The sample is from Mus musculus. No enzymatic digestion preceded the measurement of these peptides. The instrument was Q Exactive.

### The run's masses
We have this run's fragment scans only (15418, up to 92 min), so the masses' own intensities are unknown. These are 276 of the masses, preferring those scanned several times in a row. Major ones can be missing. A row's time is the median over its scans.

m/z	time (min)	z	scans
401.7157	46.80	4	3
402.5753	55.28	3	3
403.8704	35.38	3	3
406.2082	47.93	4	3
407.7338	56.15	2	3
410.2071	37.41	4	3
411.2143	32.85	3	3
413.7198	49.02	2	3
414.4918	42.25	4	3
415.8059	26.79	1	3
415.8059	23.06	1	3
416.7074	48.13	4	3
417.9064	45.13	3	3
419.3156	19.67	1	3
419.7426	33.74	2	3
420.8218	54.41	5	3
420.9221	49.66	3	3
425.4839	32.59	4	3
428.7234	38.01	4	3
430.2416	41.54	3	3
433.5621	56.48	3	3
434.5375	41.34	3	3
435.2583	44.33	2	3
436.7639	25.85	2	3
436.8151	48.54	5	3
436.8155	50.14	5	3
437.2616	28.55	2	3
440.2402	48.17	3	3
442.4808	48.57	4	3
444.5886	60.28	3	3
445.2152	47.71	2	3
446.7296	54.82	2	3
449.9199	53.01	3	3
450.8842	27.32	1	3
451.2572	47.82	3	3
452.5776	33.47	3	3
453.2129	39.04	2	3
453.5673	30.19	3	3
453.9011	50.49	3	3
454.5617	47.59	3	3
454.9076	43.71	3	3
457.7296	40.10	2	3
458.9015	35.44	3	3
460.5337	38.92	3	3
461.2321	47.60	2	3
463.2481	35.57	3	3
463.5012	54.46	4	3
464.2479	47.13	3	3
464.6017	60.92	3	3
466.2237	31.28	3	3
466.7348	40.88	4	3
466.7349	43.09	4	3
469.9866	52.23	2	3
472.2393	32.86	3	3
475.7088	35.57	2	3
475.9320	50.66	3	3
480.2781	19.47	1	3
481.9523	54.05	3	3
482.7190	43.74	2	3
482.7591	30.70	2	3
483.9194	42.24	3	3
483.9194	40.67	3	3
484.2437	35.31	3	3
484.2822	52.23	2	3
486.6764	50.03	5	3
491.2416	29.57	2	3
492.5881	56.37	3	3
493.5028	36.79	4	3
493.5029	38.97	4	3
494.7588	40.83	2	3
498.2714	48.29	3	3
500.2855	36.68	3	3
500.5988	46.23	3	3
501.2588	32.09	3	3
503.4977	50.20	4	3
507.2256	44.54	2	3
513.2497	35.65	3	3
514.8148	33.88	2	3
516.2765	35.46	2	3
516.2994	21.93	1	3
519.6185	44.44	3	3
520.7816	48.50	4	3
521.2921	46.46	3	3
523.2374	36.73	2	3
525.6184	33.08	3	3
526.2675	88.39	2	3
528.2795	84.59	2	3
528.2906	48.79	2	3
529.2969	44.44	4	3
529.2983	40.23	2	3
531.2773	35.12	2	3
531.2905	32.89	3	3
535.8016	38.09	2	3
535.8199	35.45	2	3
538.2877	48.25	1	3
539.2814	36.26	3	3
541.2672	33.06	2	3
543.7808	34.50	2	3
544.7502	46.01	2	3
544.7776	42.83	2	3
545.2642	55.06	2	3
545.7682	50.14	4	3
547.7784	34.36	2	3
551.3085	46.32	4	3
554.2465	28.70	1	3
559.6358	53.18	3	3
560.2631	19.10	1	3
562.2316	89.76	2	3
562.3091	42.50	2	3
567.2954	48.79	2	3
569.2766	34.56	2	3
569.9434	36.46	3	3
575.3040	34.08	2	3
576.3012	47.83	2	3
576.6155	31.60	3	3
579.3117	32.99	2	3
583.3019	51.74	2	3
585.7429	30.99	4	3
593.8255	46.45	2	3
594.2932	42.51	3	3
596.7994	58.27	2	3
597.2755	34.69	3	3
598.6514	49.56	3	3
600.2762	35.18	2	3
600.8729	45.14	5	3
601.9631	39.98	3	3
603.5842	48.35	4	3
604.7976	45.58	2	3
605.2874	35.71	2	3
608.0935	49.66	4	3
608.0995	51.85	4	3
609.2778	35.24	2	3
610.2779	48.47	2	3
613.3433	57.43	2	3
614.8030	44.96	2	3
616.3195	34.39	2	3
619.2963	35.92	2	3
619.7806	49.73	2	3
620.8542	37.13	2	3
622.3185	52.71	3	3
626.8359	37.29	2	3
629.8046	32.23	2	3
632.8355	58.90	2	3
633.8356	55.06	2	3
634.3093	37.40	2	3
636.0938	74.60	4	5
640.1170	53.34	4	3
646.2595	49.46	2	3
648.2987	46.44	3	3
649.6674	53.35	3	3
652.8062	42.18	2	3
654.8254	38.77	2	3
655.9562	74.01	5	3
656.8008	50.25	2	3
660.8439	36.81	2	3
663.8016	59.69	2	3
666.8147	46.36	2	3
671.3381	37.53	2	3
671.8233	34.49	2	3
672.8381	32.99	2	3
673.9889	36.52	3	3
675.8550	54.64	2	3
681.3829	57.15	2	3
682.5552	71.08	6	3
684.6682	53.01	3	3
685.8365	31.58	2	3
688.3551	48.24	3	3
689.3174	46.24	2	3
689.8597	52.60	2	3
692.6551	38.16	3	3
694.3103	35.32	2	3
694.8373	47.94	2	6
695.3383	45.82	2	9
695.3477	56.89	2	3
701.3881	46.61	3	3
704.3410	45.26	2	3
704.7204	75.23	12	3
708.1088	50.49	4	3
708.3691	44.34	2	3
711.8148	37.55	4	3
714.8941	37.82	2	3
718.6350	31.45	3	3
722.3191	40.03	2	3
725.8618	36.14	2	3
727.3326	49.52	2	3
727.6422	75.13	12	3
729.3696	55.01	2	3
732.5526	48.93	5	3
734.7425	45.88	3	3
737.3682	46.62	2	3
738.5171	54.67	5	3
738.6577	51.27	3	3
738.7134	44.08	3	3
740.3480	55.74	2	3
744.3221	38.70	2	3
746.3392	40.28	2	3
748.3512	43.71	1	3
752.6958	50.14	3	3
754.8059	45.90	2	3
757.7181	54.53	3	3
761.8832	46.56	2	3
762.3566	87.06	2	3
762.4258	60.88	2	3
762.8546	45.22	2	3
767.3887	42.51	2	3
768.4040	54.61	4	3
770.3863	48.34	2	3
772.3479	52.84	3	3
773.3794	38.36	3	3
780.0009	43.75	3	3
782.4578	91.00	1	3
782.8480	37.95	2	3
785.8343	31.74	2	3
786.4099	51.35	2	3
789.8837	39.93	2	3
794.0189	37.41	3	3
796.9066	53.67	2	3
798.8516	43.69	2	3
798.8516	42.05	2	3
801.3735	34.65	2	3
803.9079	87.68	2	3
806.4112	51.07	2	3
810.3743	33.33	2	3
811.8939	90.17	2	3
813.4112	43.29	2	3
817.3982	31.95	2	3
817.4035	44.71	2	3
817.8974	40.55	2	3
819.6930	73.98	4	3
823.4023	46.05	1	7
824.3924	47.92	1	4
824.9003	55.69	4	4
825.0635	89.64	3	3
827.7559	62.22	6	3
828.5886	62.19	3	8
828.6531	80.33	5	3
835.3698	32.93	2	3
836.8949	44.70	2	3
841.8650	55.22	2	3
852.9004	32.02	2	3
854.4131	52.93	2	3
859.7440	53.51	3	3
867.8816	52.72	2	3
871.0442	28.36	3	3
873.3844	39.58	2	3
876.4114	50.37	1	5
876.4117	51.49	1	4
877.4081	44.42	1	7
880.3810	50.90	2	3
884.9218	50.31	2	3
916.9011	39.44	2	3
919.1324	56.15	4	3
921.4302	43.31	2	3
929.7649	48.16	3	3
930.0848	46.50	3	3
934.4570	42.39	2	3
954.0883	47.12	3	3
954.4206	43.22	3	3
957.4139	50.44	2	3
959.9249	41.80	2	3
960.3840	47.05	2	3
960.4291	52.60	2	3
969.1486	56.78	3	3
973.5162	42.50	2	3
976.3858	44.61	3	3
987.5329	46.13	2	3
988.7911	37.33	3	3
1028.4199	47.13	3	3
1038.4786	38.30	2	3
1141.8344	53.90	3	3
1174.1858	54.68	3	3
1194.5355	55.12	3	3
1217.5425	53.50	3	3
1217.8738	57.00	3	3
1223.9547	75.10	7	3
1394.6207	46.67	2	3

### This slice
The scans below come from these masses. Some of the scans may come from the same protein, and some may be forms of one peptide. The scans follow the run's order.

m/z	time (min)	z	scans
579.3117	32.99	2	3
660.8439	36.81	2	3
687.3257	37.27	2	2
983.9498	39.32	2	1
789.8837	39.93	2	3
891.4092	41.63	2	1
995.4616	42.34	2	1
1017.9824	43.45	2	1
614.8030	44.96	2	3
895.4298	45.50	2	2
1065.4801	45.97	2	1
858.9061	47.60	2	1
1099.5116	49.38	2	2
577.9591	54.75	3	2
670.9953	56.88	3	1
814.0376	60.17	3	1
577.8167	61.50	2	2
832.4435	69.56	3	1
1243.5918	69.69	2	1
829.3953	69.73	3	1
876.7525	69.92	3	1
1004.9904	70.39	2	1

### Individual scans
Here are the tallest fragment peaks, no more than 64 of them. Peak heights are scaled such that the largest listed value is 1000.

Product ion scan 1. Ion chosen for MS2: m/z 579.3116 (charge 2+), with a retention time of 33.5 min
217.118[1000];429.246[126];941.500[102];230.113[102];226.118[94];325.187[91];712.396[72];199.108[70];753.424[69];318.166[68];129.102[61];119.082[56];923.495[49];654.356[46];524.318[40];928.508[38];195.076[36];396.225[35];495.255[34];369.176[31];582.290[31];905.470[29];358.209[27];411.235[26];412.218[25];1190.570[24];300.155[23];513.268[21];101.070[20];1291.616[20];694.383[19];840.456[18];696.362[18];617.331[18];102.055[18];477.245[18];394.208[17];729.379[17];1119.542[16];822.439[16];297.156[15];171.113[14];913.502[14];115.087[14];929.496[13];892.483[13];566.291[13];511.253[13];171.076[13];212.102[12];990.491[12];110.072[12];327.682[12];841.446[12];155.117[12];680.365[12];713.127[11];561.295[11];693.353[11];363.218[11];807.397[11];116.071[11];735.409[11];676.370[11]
Plausible peptides:
- TQKAPQVSTPT 0.99
From: Albumin (Alb, P07724)
Ions assigned: 217.12 (y2), 429.25 (b4), 941.50 (b9), 230.11 (b2), 226.12 (internal PQ), 325.19 (internal PQV), 199.11 (y2-H2O), 753.42 (b7), 318.17 (y3), 923.50 (b9-H2O), 654.36 (b6), 928.51 (y9), 396.23 (internal APQV), 358.21 (b3), 411.24 (b4-H2O), 412.22 (b4-NH3), 300.16 (y3-H2O), 513.27 (internal PQVST), 101.07 (imm(Q)), 840.46 (b8), 102.06 (y1-H2O), 729.38 (y7), 822.44 (b8-H2O), 297.16 (internal APQ), 212.10 (b2-H2O), 327.68 (b6²⁺), 735.41 (b7-H2O)

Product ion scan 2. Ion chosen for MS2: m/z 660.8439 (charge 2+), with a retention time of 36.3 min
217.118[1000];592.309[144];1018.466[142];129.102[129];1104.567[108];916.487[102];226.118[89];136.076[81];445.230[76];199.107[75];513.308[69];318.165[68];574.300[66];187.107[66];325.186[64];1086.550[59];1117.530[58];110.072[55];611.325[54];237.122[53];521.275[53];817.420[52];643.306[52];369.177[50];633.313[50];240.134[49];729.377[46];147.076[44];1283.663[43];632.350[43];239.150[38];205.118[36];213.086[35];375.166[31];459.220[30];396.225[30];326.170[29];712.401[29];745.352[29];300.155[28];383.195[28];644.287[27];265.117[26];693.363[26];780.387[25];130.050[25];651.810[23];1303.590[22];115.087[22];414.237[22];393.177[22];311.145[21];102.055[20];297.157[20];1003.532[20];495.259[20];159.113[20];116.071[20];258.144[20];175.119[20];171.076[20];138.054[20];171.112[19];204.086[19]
Relative to scan 1, the neutral mass is about 163.06 Da heavier. Recurring here: that scan's y2, y3 and y7. Moved by the same mass: that scan's b2 to 393.18 (b3 here), b3 to 521.28 (b4 here), b4 to 592.31 (b5 here), b6 to 817.42 (b7 here), b7 to 916.49 (b8 here).
Plausible peptides:
- YTQKAPQVSTPT 0.99
From: Albumin (Alb, P07724)
Ions assigned: 217.12 (y2), 592.31 (b5), 1104.57 (b10), 916.49 (b8), 226.12 (internal PQ), 136.08 (imm(Y)), 199.11 (y2-H2O), 318.17 (y3), 574.30 (b5-H2O), 187.11 (internal VS), 325.19 (internal PQV), 1086.55 (b10-H2O), 237.12 (a2), 521.28 (b4), 817.42 (b7), 729.38 (y7), 375.17 (b3-H2O), 396.23 (internal APQV), 300.16 (y3-H2O), 265.12 (b2), 393.18 (b3), 102.06 (y1-H2O), 297.16 (internal APQ), 159.11 (internal VS-CO)

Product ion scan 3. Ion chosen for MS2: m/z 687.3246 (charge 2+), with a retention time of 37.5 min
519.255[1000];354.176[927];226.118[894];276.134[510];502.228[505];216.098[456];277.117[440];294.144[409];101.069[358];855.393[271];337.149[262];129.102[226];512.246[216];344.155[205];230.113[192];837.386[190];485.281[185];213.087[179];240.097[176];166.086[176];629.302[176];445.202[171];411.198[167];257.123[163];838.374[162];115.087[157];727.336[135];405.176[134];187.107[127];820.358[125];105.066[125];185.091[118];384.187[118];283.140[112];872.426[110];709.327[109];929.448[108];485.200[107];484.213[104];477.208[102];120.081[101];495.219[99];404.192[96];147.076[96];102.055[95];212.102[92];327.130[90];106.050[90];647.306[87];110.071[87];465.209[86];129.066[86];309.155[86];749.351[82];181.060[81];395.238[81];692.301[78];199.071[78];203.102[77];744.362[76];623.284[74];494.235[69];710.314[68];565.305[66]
Plausible peptides:
- SQQTGPQQPQQF 0.99
From: TFG protein (Tfg, Q9Z1A1)
Ions assigned: 519.26 (y4), 354.18 (internal PQQ), 226.12 (internal PQ), 276.13 (y2-H2O), 502.23 (b5), 216.10 (b2), 277.12 (y2-NH3), 294.14 (y2), 855.39 (b8), 344.16 (b3), 230.11 (internal QT), 837.39 (b8-H2O), 166.09 (y1), 445.20 (b4), 411.20 (internal GPQQ), 257.12 (internal QQ), 838.37 (b8-NH3), 727.34 (b7), 405.18 (y3-NH3), 384.19 (internal QTGP), 283.14 (internal GPQ), 872.43 (y7), 709.33 (b7-H2O), 929.45 (y8), 485.20 (b5-NH3), 484.21 (b5-H2O), 120.08 (imm(F)), 404.19 (y3-H2O), 212.10 (internal QT-H2O), 327.13 (b3-NH3), 199.07 (b2-NH3), 710.31 (b7-NH3)

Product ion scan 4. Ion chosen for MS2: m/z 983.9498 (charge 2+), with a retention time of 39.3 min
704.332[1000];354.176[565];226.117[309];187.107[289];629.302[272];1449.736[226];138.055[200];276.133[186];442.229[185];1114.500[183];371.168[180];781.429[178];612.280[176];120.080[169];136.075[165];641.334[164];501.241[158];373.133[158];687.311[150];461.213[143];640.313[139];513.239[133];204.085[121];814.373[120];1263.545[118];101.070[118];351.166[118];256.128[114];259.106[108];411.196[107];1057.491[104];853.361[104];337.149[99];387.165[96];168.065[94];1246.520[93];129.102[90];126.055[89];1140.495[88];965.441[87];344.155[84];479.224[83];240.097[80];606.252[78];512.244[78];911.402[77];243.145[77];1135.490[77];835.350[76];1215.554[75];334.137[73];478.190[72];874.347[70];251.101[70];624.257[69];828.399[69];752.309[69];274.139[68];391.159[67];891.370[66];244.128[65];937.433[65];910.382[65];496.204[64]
Plausible peptides:
- SASYSQQTGPQQPQQFQG 0.99
From: TFG protein (Tfg, Q9Z1A1)
Ions assigned: 704.33 (y6), 354.18 (internal PQQ), 629.30 (internal PQQFQ), 1114.50 (y10), 120.08 (imm(F)), 136.08 (imm(Y)), 501.24 (internal PQQF), 687.31 (y6-NH3), 461.21 (y4-H2O), 1263.55 (b12), 101.07 (imm(Q)), 351.17 (y3), 256.13 (internal TGP), 411.20 (internal GPQQ), 1057.49 (y9), 853.36 (b8), 1246.52 (b12-NH3), 344.16 (internal SQQ), 479.22 (y4), 606.25 (b6-H2O), 1135.49 (b11), 835.35 (b8-H2O), 1215.55 (y11), 334.14 (y3-NH3), 478.19 (b5-H2O), 624.26 (b6), 752.31 (b7), 391.16 (b4-H2O), 910.38 (b9), 496.20 (b5)

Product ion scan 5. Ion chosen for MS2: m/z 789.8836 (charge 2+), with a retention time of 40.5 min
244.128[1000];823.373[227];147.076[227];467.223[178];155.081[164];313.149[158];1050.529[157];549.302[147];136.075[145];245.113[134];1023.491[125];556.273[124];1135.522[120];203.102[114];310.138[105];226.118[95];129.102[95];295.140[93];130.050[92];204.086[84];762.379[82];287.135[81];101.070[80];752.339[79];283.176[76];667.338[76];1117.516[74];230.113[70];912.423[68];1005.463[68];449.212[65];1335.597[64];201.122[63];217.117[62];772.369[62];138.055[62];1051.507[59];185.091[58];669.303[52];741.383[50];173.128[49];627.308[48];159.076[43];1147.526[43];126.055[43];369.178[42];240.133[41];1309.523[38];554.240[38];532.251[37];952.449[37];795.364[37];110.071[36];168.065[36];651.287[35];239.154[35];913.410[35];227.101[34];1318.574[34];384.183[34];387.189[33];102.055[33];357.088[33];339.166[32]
Plausible peptides:
- TVPPGSQPGMAPSQPGA 0.90
From: TFG protein (Tfg, Q9Z1A1)
Ions assigned: 244.13 (y3), 147.08 (y2), 467.22 (internal PPGSQ), 313.15 (internal SQP), 1023.49 (b11), 556.27 (y6), 226.12 (y3-H2O), 295.14 (internal SQP-H2O), 101.07 (imm(Q)), 667.34 (b7), 912.42 (y10), 201.12 (b2), 173.13 (a2), 627.31 (y7), 952.45 (b10), 339.17 (internal PPGS)

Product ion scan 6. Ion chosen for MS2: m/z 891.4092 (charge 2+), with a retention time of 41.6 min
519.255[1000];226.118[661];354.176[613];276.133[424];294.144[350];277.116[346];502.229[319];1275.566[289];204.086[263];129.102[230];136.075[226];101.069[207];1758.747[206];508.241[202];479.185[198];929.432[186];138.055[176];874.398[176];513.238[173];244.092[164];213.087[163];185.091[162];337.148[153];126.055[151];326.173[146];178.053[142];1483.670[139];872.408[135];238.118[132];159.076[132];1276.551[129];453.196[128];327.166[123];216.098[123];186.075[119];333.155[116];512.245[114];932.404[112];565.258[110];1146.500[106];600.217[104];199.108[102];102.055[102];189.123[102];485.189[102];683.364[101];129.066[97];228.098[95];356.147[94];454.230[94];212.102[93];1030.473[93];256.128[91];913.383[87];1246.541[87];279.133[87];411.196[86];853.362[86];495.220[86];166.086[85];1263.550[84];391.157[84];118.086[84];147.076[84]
Against scan 4, the neutral mass is about 185.08 Da lighter. Recurring here: that scan's b8 and b12. Moved by the same mass: that scan's y3 to 166.09 (y1 here), y4 to 294.14 (y2 here), y6 to 519.26 (y4 here), y10 to 929.43 (y8 here).
Plausible peptides:
- SASYSQQTGPQQPQQF 0.90
From: TFG protein (Tfg, Q9Z1A1)
Ions assigned: 519.26 (y4), 354.18 (internal PQQ), 276.13 (y2-H2O), 294.14 (y2), 277.12 (y2-NH3), 502.23 (y4-NH3), 136.08 (imm(Y)), 929.43 (y8), 238.12 (internal TGP-H2O), 159.08 (b2), 228.10 (b3-H2O), 256.13 (internal TGP), 1246.54 (b12-NH3), 411.20 (internal GPQQ), 853.36 (b8), 166.09 (y1), 1263.55 (b12), 391.16 (b4-H2O)

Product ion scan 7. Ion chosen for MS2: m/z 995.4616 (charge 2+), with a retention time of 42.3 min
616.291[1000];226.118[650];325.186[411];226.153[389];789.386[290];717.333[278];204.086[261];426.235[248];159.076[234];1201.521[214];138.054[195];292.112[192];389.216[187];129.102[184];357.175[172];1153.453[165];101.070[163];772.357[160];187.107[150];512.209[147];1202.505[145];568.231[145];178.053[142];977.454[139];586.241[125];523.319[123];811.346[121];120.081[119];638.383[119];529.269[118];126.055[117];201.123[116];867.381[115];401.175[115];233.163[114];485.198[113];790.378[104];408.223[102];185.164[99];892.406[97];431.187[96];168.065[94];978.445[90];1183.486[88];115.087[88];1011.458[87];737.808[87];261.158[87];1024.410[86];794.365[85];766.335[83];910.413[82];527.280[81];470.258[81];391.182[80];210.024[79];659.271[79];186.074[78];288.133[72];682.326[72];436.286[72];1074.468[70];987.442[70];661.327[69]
Plausible peptides:
- FIQSANQPSDGQTPQVTGD 0.90
From: Nuclear transcription factor Y subunit gamma (Nfyc, P70353)
Ions assigned: 616.29 (y6), 325.19 (internal PQV), 789.39 (b7), 717.33 (y7), 426.24 (internal TPQV), 1201.52 (y12), 292.11 (y3), 389.22 (b3), 101.07 (imm(Q)), 772.36 (b7-NH3), 586.24 (internal PSDGQT), 120.08 (imm(F)), 529.27 (b5-H2O), 401.18 (internal QSAN), 233.16 (a2), 485.20 (internal PSDGQ), 261.16 (b2), 391.18 (y4), 661.33 (b6)

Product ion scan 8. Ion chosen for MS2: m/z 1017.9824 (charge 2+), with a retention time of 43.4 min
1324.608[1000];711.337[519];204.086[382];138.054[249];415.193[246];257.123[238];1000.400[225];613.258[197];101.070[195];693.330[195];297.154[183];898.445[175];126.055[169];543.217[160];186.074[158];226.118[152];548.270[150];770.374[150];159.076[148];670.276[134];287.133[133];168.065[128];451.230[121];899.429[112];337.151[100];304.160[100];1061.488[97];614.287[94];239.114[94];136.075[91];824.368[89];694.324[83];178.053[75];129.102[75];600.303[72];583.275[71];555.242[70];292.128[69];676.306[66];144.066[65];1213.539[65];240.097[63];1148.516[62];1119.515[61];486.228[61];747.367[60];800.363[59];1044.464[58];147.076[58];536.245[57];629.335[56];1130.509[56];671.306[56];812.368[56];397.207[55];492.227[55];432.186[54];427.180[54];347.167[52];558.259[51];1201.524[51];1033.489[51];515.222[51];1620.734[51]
Plausible peptides:
- SAQQPQAPPQQYGVQYSAS 0.99
From: TFG protein (Tfg, Q9Z1A1)
Ions assigned: 1324.61 (b12), 711.34 (b7), 415.19 (b4), 101.07 (imm(Q)), 693.33 (b7-H2O), 297.15 (internal PQA), 159.08 (b2), 287.13 (b3), 451.23 (internal PPQQ), 614.29 (internal PPQQY), 136.08 (imm(Y)), 694.32 (b7-NH3), 555.24 (y5), 1130.51 (y10), 427.18 (y4), 1033.49 (b10), 1620.73 (y15)

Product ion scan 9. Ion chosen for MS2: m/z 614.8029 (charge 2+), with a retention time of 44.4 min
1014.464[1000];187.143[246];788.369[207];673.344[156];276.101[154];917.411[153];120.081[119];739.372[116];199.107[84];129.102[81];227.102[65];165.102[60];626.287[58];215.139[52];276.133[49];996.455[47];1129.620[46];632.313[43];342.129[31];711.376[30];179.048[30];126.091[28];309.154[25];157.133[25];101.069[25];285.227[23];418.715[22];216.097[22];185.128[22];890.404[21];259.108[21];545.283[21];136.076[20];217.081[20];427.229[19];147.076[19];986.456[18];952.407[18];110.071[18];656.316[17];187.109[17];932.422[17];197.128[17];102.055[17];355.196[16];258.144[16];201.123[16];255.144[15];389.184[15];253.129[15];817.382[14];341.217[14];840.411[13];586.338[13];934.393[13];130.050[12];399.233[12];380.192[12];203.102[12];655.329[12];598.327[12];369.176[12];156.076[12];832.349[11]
Plausible peptides:
- TLPEDQRLPC[+57.0215] 0.99
From: Albumin (Alb, P07724)
Ions assigned: 1014.46 (y8), 187.14 (a2), 788.37 (y6), 673.34 (y5), 276.10 (y2), 917.41 (y7), 739.37 (internal PEDQRL), 199.11 (internal PE-CO), 227.10 (internal PE), 626.29 (internal PEDQR), 215.14 (b2), 996.46 (y8-H2O), 342.13 (internal PED), 179.05 (y1), 545.28 (y4), 656.32 (y5-NH3), 197.13 (b2-H2O), 102.06 (imm(E)), 389.18 (y3), 840.41 (b7)

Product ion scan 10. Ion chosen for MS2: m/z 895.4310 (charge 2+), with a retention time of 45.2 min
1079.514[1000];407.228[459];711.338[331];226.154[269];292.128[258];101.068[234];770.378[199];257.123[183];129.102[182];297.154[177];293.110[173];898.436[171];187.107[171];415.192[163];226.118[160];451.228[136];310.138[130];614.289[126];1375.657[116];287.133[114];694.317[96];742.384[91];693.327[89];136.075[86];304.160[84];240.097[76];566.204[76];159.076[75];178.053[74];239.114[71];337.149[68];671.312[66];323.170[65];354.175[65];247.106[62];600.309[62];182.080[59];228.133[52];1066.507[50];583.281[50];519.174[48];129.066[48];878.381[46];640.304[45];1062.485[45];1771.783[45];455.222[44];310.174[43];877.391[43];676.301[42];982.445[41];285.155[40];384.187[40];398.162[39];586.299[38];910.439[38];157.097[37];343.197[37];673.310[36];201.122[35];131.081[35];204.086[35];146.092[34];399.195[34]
Compared with scan 8, the neutral mass is about 245.10 Da lighter. Recurring here: scan 8's b2, b3, b4 and b7. Shifted by that mass: scan 8's y4 to 182.08 (y1 here), y5 to 310.14 (y2 here), y15 to 1375.66 (y12 here).
Plausible peptides:
- SAQQPQAPPQQYGVQY 0.99
From: TFG protein (Tfg, Q9Z1A1)
Ions assigned: 1079.51 (y9), 711.34 (b7), 292.13 (y2-H2O), 297.15 (internal PQA), 293.11 (y2-NH3), 415.19 (b4), 451.23 (internal PPQQ), 310.14 (y2), 614.29 (internal PPQQY), 1375.66 (y12), 287.13 (b3), 694.32 (b7-NH3), 693.33 (b7-H2O), 136.08 (imm(Y)), 159.08 (b2), 671.31 (internal PPQQYG), 323.17 (internal PPQ), 354.18 (internal QQP), 182.08 (y1), 640.30 (b6), 1062.49 (y9-NH3), 285.16 (internal GVQ), 398.16 (b4-NH3), 131.08 (a2)

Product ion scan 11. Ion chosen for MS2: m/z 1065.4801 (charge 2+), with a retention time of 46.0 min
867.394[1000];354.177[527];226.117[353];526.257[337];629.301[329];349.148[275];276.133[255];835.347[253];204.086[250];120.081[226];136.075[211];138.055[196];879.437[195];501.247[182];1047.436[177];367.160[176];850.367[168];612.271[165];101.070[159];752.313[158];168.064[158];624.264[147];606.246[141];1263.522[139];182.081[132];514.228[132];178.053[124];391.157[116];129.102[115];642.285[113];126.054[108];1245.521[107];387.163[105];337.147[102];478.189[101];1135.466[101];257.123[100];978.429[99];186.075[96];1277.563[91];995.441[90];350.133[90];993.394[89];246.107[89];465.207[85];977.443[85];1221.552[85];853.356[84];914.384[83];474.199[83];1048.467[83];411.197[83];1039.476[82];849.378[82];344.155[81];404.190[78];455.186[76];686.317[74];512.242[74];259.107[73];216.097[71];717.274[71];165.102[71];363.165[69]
Against scan 4, the neutral mass is about 163.06 Da heavier. Recurring here: scan 4's b6, b7 and b8. Moved by the same mass: scan 4's y3 to 514.23 (y4 here), y4 to 642.29 (y5 here), y6 to 867.39 (y7 here).
Plausible peptides:
- SASYSQQTGPQQPQQFQGY 0.99
From: TFG protein (Tfg, Q9Z1A1)
Ions assigned: 867.39 (y7), 354.18 (internal PQQ), 629.30 (internal PQQFQ), 349.15 (y3-H2O), 835.35 (b8-H2O), 120.08 (imm(F)), 136.08 (imm(Y)), 501.25 (internal PQQF), 367.16 (y3), 850.37 (y7-NH3), 101.07 (imm(Q)), 752.31 (b7), 624.26 (b6), 606.25 (b6-H2O), 182.08 (y1), 514.23 (y4), 391.16 (b4-H2O), 642.29 (y5), 478.19 (b5-H2O), 978.43 (y8-NH3), 995.44 (y8), 350.13 (y3-NH3), 246.11 (b3), 853.36 (b8), 411.20 (internal GPQQ), 344.16 (internal SQQ), 404.19 (internal QQF), 686.32 (internal PQQFQG)

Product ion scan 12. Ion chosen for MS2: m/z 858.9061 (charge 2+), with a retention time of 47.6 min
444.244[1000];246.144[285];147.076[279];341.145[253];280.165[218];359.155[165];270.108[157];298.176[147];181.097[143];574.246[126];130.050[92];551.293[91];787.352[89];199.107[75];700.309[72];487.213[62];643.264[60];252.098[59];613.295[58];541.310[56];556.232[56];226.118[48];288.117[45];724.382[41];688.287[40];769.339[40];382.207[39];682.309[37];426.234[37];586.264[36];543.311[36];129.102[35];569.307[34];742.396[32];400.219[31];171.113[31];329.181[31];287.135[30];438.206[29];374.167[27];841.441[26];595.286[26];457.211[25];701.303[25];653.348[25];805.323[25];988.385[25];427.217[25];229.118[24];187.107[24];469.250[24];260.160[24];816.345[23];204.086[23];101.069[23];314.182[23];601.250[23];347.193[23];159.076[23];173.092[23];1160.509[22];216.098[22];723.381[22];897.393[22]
Plausible peptides:
- [+42.0106]-ASSAQSSGSSGGPAVPTVQ 0.99
From: Staphylococcal nuclease domain-containing protein 1 (Snd1, Q78PY7)
Ions assigned: 444.24 (y4), 246.14 (y2), 147.08 (y1), 341.15 (b4-H2O), 280.17 (internal VPT-H2O), 359.16 (b4), 270.11 (b3-H2O), 298.18 (internal VPT), 181.10 (internal PT-H2O), 574.25 (b6), 130.05 (y1-NH3), 199.11 (internal PT), 487.21 (b5), 643.26 (b7-H2O), 556.23 (b6-H2O), 226.12 (internal GPA), 288.12 (b3), 426.23 (y4-H2O), 543.31 (y5), 171.11 (internal AV), 329.18 (y3-H2O), 287.14 (internal SAQ), 374.17 (internal SSAQ), 805.32 (b9), 427.22 (y4-NH3), 229.12 (y2-NH3), 101.07 (imm(Q)), 347.19 (y3), 159.08 (internal SA), 173.09 (a2), 216.10 (internal QS)

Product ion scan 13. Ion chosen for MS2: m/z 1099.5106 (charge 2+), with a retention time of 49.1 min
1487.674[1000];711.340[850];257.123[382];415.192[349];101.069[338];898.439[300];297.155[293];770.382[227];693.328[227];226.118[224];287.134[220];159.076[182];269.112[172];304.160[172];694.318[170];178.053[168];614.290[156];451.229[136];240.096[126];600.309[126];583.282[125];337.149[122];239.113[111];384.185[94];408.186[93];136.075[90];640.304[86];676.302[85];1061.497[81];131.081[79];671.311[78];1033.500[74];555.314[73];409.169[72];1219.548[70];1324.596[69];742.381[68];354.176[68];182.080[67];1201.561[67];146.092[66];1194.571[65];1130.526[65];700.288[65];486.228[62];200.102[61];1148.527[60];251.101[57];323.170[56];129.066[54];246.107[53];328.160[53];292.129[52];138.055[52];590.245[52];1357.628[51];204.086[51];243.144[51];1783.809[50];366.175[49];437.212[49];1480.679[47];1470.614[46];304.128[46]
Against scan 8, the neutral mass is about 163.06 Da heavier. Recurring here: scan 8's b2, b3, b4, b7 and b10. Shifted by that mass: scan 8's y4 to 590.25 (y5 here), y15 to 1783.81 (y16 here).
Plausible peptides:
- SAQQPQAPPQQYGVQYSASY 0.90
From: TFG protein (Tfg, Q9Z1A1)
Ions assigned: 1487.67 (y13), 711.34 (b7), 257.12 (internal QQ), 415.19 (b4), 101.07 (imm(Q)), 297.16 (internal PQA), 693.33 (b7-H2O), 226.12 (internal QP), 287.13 (b3), 159.08 (b2), 269.11 (y2), 694.32 (b7-NH3), 614.29 (internal PPQQY), 451.23 (internal PPQQ), 136.08 (imm(Y)), 640.30 (b6), 131.08 (a2), 671.31 (internal PPQQYG), 1033.50 (b10), 409.17 (y4-H2O), 354.18 (internal QQP), 182.08 (y1), 700.29 (y6-H2O), 200.10 (internal AQ), 251.10 (y2-H2O), 323.17 (internal PPQ), 246.11 (internal SAS), 328.16 (internal AQQ), 292.13 (internal QY), 590.25 (y5), 1783.81 (y16)

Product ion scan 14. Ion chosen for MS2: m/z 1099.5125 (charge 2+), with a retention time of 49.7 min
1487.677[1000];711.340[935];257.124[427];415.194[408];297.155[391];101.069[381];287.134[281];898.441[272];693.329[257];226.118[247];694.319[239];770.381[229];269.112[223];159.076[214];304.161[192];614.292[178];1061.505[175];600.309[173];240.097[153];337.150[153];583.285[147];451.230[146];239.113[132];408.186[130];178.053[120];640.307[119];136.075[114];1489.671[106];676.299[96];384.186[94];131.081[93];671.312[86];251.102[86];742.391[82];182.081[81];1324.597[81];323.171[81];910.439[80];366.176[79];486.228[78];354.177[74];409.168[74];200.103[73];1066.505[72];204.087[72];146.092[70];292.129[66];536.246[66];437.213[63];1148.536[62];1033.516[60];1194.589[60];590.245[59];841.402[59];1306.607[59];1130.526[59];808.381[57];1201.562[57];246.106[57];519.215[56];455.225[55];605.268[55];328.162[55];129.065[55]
Same precursor as scan 13. Shared peaks include scan 13's b3, b4, b6, b7, y1, y2, y5 and y13.
Plausible peptides:
- SAQQPQAPPQQYGVQYSASY 0.99
From: TFG protein (Tfg, Q9Z1A1)
Ions assigned: 1487.68 (y13), 711.34 (b7), 257.12 (internal QQ), 415.19 (b4), 297.16 (internal PQA), 287.13 (b3), 693.33 (b7-H2O), 226.12 (internal QP), 694.32 (b7-NH3), 269.11 (y2), 159.08 (b2), 614.29 (internal PPQQY), 451.23 (internal PPQQ), 640.31 (b6), 136.08 (imm(Y)), 131.08 (a2), 671.31 (internal PPQQYG), 251.10 (y2-H2O), 182.08 (y1), 323.17 (internal PPQ), 354.18 (internal QQP), 409.17 (y4-H2O), 200.10 (internal AQ), 292.13 (internal QY), 590.25 (y5), 1306.61 (b12-H2O), 246.11 (internal SAS), 328.16 (internal AQQ)

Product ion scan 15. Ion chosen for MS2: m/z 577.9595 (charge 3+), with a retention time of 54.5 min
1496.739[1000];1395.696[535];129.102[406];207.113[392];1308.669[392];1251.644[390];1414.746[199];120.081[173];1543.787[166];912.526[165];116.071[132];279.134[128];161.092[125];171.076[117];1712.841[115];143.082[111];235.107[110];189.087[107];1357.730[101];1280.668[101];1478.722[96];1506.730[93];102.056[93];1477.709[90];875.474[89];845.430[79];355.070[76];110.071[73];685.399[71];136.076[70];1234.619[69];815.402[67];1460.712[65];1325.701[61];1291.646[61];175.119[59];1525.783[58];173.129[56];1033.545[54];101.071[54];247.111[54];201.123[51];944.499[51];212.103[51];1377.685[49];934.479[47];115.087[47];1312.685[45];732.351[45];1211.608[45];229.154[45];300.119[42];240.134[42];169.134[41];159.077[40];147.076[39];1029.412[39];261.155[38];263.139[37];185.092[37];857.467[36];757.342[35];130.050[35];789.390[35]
Plausible peptides:
- STEGPNLVTRC[+57.0215]KDALA 0.85
- none of these 0.15
From: Albumin (Alb, P07724)
Ions assigned: 1414.75 (y13), 1543.79 (y14), 161.09 (a2), 171.08 (b2-H2O), 189.09 (b2), 1357.73 (y12), 102.06 (imm(E)), 1525.78 (y14-H2O), 1033.55 (y9), 934.48 (y8), 300.12 (b3-H2O)

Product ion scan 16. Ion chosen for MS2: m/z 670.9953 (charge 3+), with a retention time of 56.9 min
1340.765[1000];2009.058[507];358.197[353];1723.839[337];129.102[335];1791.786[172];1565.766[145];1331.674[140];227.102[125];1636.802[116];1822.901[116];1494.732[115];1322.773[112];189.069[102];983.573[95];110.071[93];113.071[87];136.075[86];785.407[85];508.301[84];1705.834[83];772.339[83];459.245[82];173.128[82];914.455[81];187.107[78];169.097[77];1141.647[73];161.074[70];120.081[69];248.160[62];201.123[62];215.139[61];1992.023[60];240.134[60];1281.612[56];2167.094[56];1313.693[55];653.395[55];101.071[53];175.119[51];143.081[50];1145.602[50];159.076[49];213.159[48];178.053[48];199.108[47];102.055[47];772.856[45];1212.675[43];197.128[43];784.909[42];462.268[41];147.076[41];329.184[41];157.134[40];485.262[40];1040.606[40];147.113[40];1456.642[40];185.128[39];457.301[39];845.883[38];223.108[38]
Plausible peptides:
- GMVSAAYTSTKENYPHVR 0.99
From: Perilipin-3 (Plin3, Q9DBG5)
Ions assigned: 1723.84 (y15), 1565.77 (y13), 1331.67 (y11), 1636.80 (y14), 1822.90 (y16), 1494.73 (y12), 189.07 (b2), 110.07 (imm(H)), 136.08 (imm(Y)), 785.41 (y6), 508.30 (y4), 1705.83 (y15-H2O), 914.46 (y7), 161.07 (a2), 175.12 (y1), 102.06 (imm(E)), 329.18 (internal VSAA)

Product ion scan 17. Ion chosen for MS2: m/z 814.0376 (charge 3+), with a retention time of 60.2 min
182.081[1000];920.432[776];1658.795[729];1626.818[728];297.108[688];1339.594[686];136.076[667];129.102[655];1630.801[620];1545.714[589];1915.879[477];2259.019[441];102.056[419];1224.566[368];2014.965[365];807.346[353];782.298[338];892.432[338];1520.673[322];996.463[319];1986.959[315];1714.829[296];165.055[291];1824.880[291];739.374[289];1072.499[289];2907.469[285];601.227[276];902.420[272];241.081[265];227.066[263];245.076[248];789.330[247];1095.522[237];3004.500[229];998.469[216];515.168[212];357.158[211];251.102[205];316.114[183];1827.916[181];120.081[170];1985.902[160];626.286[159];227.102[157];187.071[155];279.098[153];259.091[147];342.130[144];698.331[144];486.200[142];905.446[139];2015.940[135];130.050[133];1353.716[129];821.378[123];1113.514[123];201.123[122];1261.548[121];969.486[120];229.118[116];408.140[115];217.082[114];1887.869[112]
Plausible peptides:
- VGTKC[+57.0215]C[+57.0215]TLPEDQRLPC[+57.0215]VEDY 0.90
From: Albumin (Alb, P07724)
Ions assigned: 182.08 (y1), 920.43 (b8), 1658.80 (b14), 297.11 (y2), 136.08 (imm(Y)), 129.10 (a2), 1630.80 (a14), 1545.71 (b13), 1915.88 (b16), 2259.02 (b19), 102.06 (imm(E)), 2014.97 (b17), 807.35 (b7), 782.30 (y6), 892.43 (a8), 1520.67 (y12), 1986.96 (a17), 739.37 (internal PEDQRL), 1072.50 (b18²⁺), 601.23 (internal PC[+57.0215]VED), 902.42 (b8-H2O), 227.07 (internal ED-H2O), 245.08 (internal ED), 789.33 (b7-H2O), 357.16 (internal PC[+57.0215]V), 626.29 (internal PEDQR), 227.10 (internal PE), 279.10 (y2-H2O), 342.13 (internal PED), 486.20 (internal PC[+57.0215]VE), 201.12 (internal VE-CO), 1261.55 (b11), 229.12 (internal VE), 408.14 (y3-H2O), 217.08 (internal ED-CO)

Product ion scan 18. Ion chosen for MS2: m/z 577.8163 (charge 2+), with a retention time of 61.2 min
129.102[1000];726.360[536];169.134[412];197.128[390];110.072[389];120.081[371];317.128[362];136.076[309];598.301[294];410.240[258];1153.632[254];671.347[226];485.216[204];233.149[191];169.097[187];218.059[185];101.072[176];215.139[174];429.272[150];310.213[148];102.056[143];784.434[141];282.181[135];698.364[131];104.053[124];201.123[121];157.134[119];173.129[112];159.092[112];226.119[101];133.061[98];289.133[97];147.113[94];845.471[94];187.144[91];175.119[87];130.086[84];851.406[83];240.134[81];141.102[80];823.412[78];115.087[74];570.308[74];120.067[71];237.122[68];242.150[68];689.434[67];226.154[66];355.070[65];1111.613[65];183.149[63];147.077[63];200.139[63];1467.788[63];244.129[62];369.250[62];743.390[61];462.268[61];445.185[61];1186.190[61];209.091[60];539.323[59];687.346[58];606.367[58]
Plausible peptides:
- C[+57.0215]GVPAIQPVLT 0.99
From: Chymotrypsinogen B (Ctrb1, Q9CR35)
Ions assigned: 726.36 (b7), 317.13 (b3), 598.30 (b6), 410.24 (internal PAIQ), 485.22 (b5), 233.15 (y2), 218.06 (b2), 101.07 (imm(Q)), 215.14 (y2-H2O), 429.27 (y4), 310.21 (internal PVL), 102.06 (y1-H2O), 282.18 (internal PAI), 698.36 (a7), 289.13 (a3), 823.41 (b8), 570.31 (a6), 120.07 (y1), 539.32 (y5-H2O)

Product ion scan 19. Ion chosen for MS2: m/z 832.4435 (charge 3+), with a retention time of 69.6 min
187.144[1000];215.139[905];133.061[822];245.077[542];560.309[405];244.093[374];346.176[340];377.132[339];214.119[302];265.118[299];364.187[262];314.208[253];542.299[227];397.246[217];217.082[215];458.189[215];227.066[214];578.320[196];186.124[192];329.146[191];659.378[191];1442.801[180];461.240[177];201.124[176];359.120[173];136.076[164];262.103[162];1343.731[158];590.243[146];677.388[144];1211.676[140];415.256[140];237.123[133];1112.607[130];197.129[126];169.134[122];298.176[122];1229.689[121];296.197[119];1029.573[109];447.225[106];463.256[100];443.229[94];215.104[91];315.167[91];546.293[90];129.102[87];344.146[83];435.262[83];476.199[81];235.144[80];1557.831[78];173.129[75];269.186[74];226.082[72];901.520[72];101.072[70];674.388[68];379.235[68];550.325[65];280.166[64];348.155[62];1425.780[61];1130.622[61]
Plausible peptides:
- TLVTYVPVTTFKNLQTVNVDEN 0.90
From: Large ribosomal subunit protein eL31 (Rpl31, P62900)
Ions assigned: 187.14 (a2), 215.14 (b2), 133.06 (y1), 245.08 (y2-NH3), 560.31 (b5-H2O), 244.09 (y2-H2O), 346.18 (internal VTY-H2O), 377.13 (y3), 214.12 (internal VN), 265.12 (internal TY), 364.19 (internal VTY), 314.21 (b3), 397.25 (b4-H2O), 458.19 (y4-H2O), 578.32 (b5), 186.12 (internal VN-CO), 329.15 (internal NVD), 659.38 (b6-H2O), 461.24 (internal TYVP), 201.12 (internal VT), 359.12 (y3-H2O), 136.08 (imm(Y)), 262.10 (y2), 590.24 (y5), 677.39 (b6), 415.26 (b4), 237.12 (internal TY-CO), 197.13 (b2-H2O), 298.18 (internal PVT), 296.20 (b3-H2O), 463.26 (internal VTYV), 443.23 (internal QTVN), 215.10 (internal VD), 315.17 (internal TVN), 546.29 (internal PVTTF), 344.15 (internal VDE), 476.20 (y4), 173.13 (internal VT-CO), 101.07 (imm(Q)), 674.39 (internal PVTTFK), 550.33 (a5), 280.17 (internal PVT-H2O)

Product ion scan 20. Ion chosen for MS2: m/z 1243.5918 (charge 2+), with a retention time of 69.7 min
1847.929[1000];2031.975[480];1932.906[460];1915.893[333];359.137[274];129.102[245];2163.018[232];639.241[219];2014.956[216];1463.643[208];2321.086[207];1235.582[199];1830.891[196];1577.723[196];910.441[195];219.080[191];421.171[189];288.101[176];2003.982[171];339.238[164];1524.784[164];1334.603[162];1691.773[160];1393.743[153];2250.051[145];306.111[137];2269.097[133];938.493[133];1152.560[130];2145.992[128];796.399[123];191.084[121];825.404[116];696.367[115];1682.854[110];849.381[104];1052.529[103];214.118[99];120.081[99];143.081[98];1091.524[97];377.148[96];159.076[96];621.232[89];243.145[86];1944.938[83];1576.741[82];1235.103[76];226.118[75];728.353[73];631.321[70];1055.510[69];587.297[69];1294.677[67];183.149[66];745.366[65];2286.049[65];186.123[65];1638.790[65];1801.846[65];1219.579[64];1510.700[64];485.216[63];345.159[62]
Plausible peptides:
- SMSAFDPLKNQDEINKNVMSAF 0.99
From: TFG protein (Tfg, Q9Z1A1)
Ions assigned: 1847.93 (y16), 2031.98 (b18), 1932.91 (b17), 1915.89 (b17-NH3), 359.14 (b4-H2O), 2163.02 (b19), 639.24 (b6), 2014.96 (b18-NH3), 1463.64 (b13), 2321.09 (b21), 1830.89 (y16-NH3), 910.44 (y8), 219.08 (b2), 421.17 (internal SAFD), 288.10 (b3-H2O), 2003.98 (a18), 339.24 (internal PLK), 1334.60 (b12), 2250.05 (b20), 306.11 (b3), 1152.56 (y10), 2145.99 (b19-NH3), 796.40 (y7), 191.08 (a2), 696.37 (internal PLKNQD), 849.38 (b8), 214.12 (internal NV), 120.08 (imm(F)), 1091.52 (b10), 377.15 (b4), 159.08 (internal SA), 621.23 (b6-H2O), 243.15 (internal KN), 1944.94 (y17-H2O), 1576.74 (b14), 1055.51 (y18²⁺), 186.12 (internal NV-CO), 1801.85 (b16-NH3), 1219.58 (b11), 345.16 (internal NVM)

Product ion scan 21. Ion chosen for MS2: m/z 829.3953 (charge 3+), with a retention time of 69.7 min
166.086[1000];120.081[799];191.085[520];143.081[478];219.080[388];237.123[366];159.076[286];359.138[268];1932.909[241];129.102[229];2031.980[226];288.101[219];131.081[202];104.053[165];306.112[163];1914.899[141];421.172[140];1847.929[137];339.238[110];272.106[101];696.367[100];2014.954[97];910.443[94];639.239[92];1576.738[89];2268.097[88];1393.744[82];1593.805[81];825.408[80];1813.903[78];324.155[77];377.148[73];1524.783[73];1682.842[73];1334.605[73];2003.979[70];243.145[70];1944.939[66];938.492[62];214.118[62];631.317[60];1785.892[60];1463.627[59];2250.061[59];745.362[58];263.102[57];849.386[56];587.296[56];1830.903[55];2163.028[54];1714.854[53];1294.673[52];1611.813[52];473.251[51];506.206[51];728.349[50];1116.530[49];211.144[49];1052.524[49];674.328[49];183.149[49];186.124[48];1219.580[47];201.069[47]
Same neutral mass as scan 20, in a different charge state and at about the same time. Recurring here: scan 20's b12, b14, b17, b18, b19, b20, y8 and y16.
Plausible peptides:
- SMSAFDPLKNQDEINKNVMSAF 0.99
From: TFG protein (Tfg, Q9Z1A1)
Ions assigned: 166.09 (y1), 120.08 (imm(F)), 191.09 (a2), 219.08 (b2), 237.12 (y2), 159.08 (internal SA), 359.14 (b4-H2O), 1932.91 (b17), 2031.98 (b18), 288.10 (b3-H2O), 131.08 (internal SA-CO), 104.05 (imm(M)), 306.11 (b3), 1914.90 (b17-H2O), 421.17 (internal SAFD), 1847.93 (y16), 339.24 (internal PLK), 696.37 (internal PLKNQD), 2014.95 (b18-NH3), 910.44 (y8), 639.24 (b6), 1576.74 (b14), 2268.10 (y20), 324.16 (y3), 377.15 (b4), 1334.61 (b12), 2003.98 (a18), 243.15 (internal KN), 1944.94 (y17-H2O), 214.12 (internal NV), 2250.06 (b20), 263.10 (internal FD), 849.39 (b8), 1830.90 (y16-NH3), 2163.03 (b19), 473.25 (internal KNVM), 506.21 (b5-H2O), 1116.53 (b20-H2O²⁺), 211.14 (internal PL), 183.15 (internal PL-CO), 186.12 (internal NV-CO), 1219.58 (b11), 201.07 (b2-H2O)

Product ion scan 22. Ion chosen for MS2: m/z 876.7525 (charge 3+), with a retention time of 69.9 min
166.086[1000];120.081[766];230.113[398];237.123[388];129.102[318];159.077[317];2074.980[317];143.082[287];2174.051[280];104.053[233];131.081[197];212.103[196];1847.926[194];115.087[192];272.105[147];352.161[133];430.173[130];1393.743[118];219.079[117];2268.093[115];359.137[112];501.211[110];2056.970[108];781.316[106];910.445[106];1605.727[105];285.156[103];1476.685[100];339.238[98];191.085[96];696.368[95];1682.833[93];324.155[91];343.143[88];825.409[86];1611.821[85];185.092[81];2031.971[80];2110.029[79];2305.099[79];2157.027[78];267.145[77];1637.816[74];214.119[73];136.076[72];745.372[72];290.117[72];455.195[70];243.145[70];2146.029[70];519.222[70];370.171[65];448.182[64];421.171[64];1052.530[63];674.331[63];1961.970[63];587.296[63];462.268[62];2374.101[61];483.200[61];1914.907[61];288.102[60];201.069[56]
Compared with scan 20, this peptide measures about 142.07 Da heavier. The peaks in common include that scan's y8 and y16. Shifted by that mass: that scan's b3 to 448.18 (b5 here), b4 to 519.22 (b6 here), b6 to 781.32 (b8 here), b12 to 1476.69 (b14 here), b13 to 1605.73 (b15 here).
Plausible peptides:
- AASMSAFDPLKNQDEINKNVMSAF 0.99
From: TFG protein (Tfg, Q9Z1A1)
Ions assigned: 166.09 (y1), 120.08 (imm(F)), 230.11 (b3), 237.12 (y2), 159.08 (internal AS), 2074.98 (b19), 143.08 (b2), 2174.05 (b20), 104.05 (imm(M)), 131.08 (internal AS-CO), 212.10 (b3-H2O), 1847.93 (y16), 115.09 (a2), 272.11 (internal ASM-H2O), 430.17 (b5-H2O), 219.08 (internal SM), 2268.09 (y20), 501.21 (b6-H2O), 2056.97 (b19-H2O), 781.32 (b8), 910.45 (y8), 1605.73 (b15), 1476.69 (b14), 339.24 (internal PLK), 191.09 (internal SM-CO), 696.37 (internal PLKNQD), 324.16 (y3), 343.14 (b4-H2O), 2110.03 (y18), 2305.10 (b21), 2157.03 (b20-NH3), 214.12 (internal NV), 290.12 (internal ASM), 455.20 (y4), 243.15 (internal KN), 519.22 (b6), 448.18 (b5), 421.17 (internal SAFD), 2374.10 (b22-H2O), 201.07 (internal SM-H2O)

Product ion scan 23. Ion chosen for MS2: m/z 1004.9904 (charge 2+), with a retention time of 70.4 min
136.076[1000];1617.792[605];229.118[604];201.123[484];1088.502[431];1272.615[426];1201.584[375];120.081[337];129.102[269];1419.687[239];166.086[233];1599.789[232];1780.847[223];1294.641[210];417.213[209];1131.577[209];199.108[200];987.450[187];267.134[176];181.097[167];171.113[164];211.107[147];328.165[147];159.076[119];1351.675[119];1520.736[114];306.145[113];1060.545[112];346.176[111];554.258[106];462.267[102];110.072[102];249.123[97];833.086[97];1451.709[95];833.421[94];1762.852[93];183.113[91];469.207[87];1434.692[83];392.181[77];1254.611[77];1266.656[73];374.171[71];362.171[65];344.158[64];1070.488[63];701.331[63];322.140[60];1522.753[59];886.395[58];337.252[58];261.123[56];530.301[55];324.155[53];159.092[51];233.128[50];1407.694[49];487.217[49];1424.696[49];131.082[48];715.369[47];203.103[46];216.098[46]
Plausible peptides:
- EVYPTFALTTRGDAYGTF 0.99
From: APOBEC1 complementation factor (A1cf, Q5YD48)
Ions assigned: 136.08 (imm(Y)), 1617.79 (y15), 229.12 (b2), 201.12 (a2), 1088.50 (y10), 1272.62 (y12), 1201.58 (y11), 120.08 (imm(F)), 1419.69 (y13), 166.09 (y1), 1599.79 (y15-H2O), 1780.85 (y16), 417.21 (internal PTFA), 199.11 (internal PT), 987.45 (y9), 267.13 (y2), 181.10 (internal PT-H2O), 171.11 (internal PT-CO), 211.11 (b2-H2O), 328.17 (internal PTF-H2O), 159.08 (internal GT), 1520.74 (y14), 306.15 (y3-H2O), 346.18 (internal PTF), 249.12 (y2-H2O), 1451.71 (b13), 1762.85 (y16-H2O), 469.21 (y4-H2O), 1434.69 (b13-NH3), 392.18 (b3), 1254.61 (y12-H2O), 374.17 (b3-H2O), 362.17 (internal YPT), 344.16 (internal YPT-H2O), 1070.49 (y10-H2O), 322.14 (internal YGT), 1522.75 (b14), 261.12 (internal YP), 530.30 (internal PTFAL), 324.16 (y3), 233.13 (internal YP-CO), 487.22 (y4), 131.08 (internal GT-CO), 203.10 (internal TT)

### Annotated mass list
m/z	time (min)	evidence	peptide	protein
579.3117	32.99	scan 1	TQKAPQVSTPT	Alb
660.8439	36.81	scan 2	YTQKAPQVSTPT	Alb
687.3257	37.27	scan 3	SQQTGPQQPQQF	Tfg
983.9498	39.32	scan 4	SASYSQQTGPQQPQQFQG	Tfg
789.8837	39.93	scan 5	TVPPGSQPGMAPSQPGA	Tfg
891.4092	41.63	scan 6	SASYSQQTGPQQPQQF	Tfg
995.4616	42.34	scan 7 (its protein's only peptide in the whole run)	FIQSANQPSDGQTPQVTGD	Nfyc (rests on one peptide)
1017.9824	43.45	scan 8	SAQQPQAPPQQYGVQYSAS	Tfg
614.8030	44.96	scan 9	TLPEDQRLPC[+57.0215]	Alb
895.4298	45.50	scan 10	SAQQPQAPPQQYGVQY	Tfg
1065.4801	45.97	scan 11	SASYSQQTGPQQPQQFQGY	Tfg
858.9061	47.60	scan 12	[+42.0106]-ASSAQSSGSSGGPAVPTVQ	Snd1
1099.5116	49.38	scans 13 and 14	SAQQPQAPPQQYGVQYSASY	Tfg
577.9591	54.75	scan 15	STEGPNLVTRC[+57.0215]KDALA	Alb
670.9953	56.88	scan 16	GMVSAAYTSTKENYPHVR	Plin3
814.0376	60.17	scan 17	VGTKC[+57.0215]C[+57.0215]TLPEDQRLPC[+57.0215]VEDY	Alb
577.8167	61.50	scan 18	C[+57.0215]GVPAIQPVLT	Ctrb1
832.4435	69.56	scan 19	TLVTYVPVTTFKNLQTVNVDEN	Rpl31
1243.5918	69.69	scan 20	SMSAFDPLKNQDEINKNVMSAF	Tfg
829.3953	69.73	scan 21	SMSAFDPLKNQDEINKNVMSAF	Tfg
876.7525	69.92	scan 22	AASMSAFDPLKNQDEINKNVMSAF	Tfg
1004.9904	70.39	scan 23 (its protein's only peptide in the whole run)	EVYPTFALTTRGDAYGTF	A1cf (rests on one peptide)

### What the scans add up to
- Scans 1, 2, 9, 15 and 17: 5 peptides of Albumin (Alb, P07724). These scans cover residues 435-446, 457-476 and 593-608 of its 608 residues.
- Scans 3, 4, 5, 6, 8, 10, 11, 13, 14, 20, 21 and 22: 10 peptides of TFG protein (Tfg, Q9Z1A1). These scans cover residues 163-186, 254-288 and 337-353 of its 397 residues.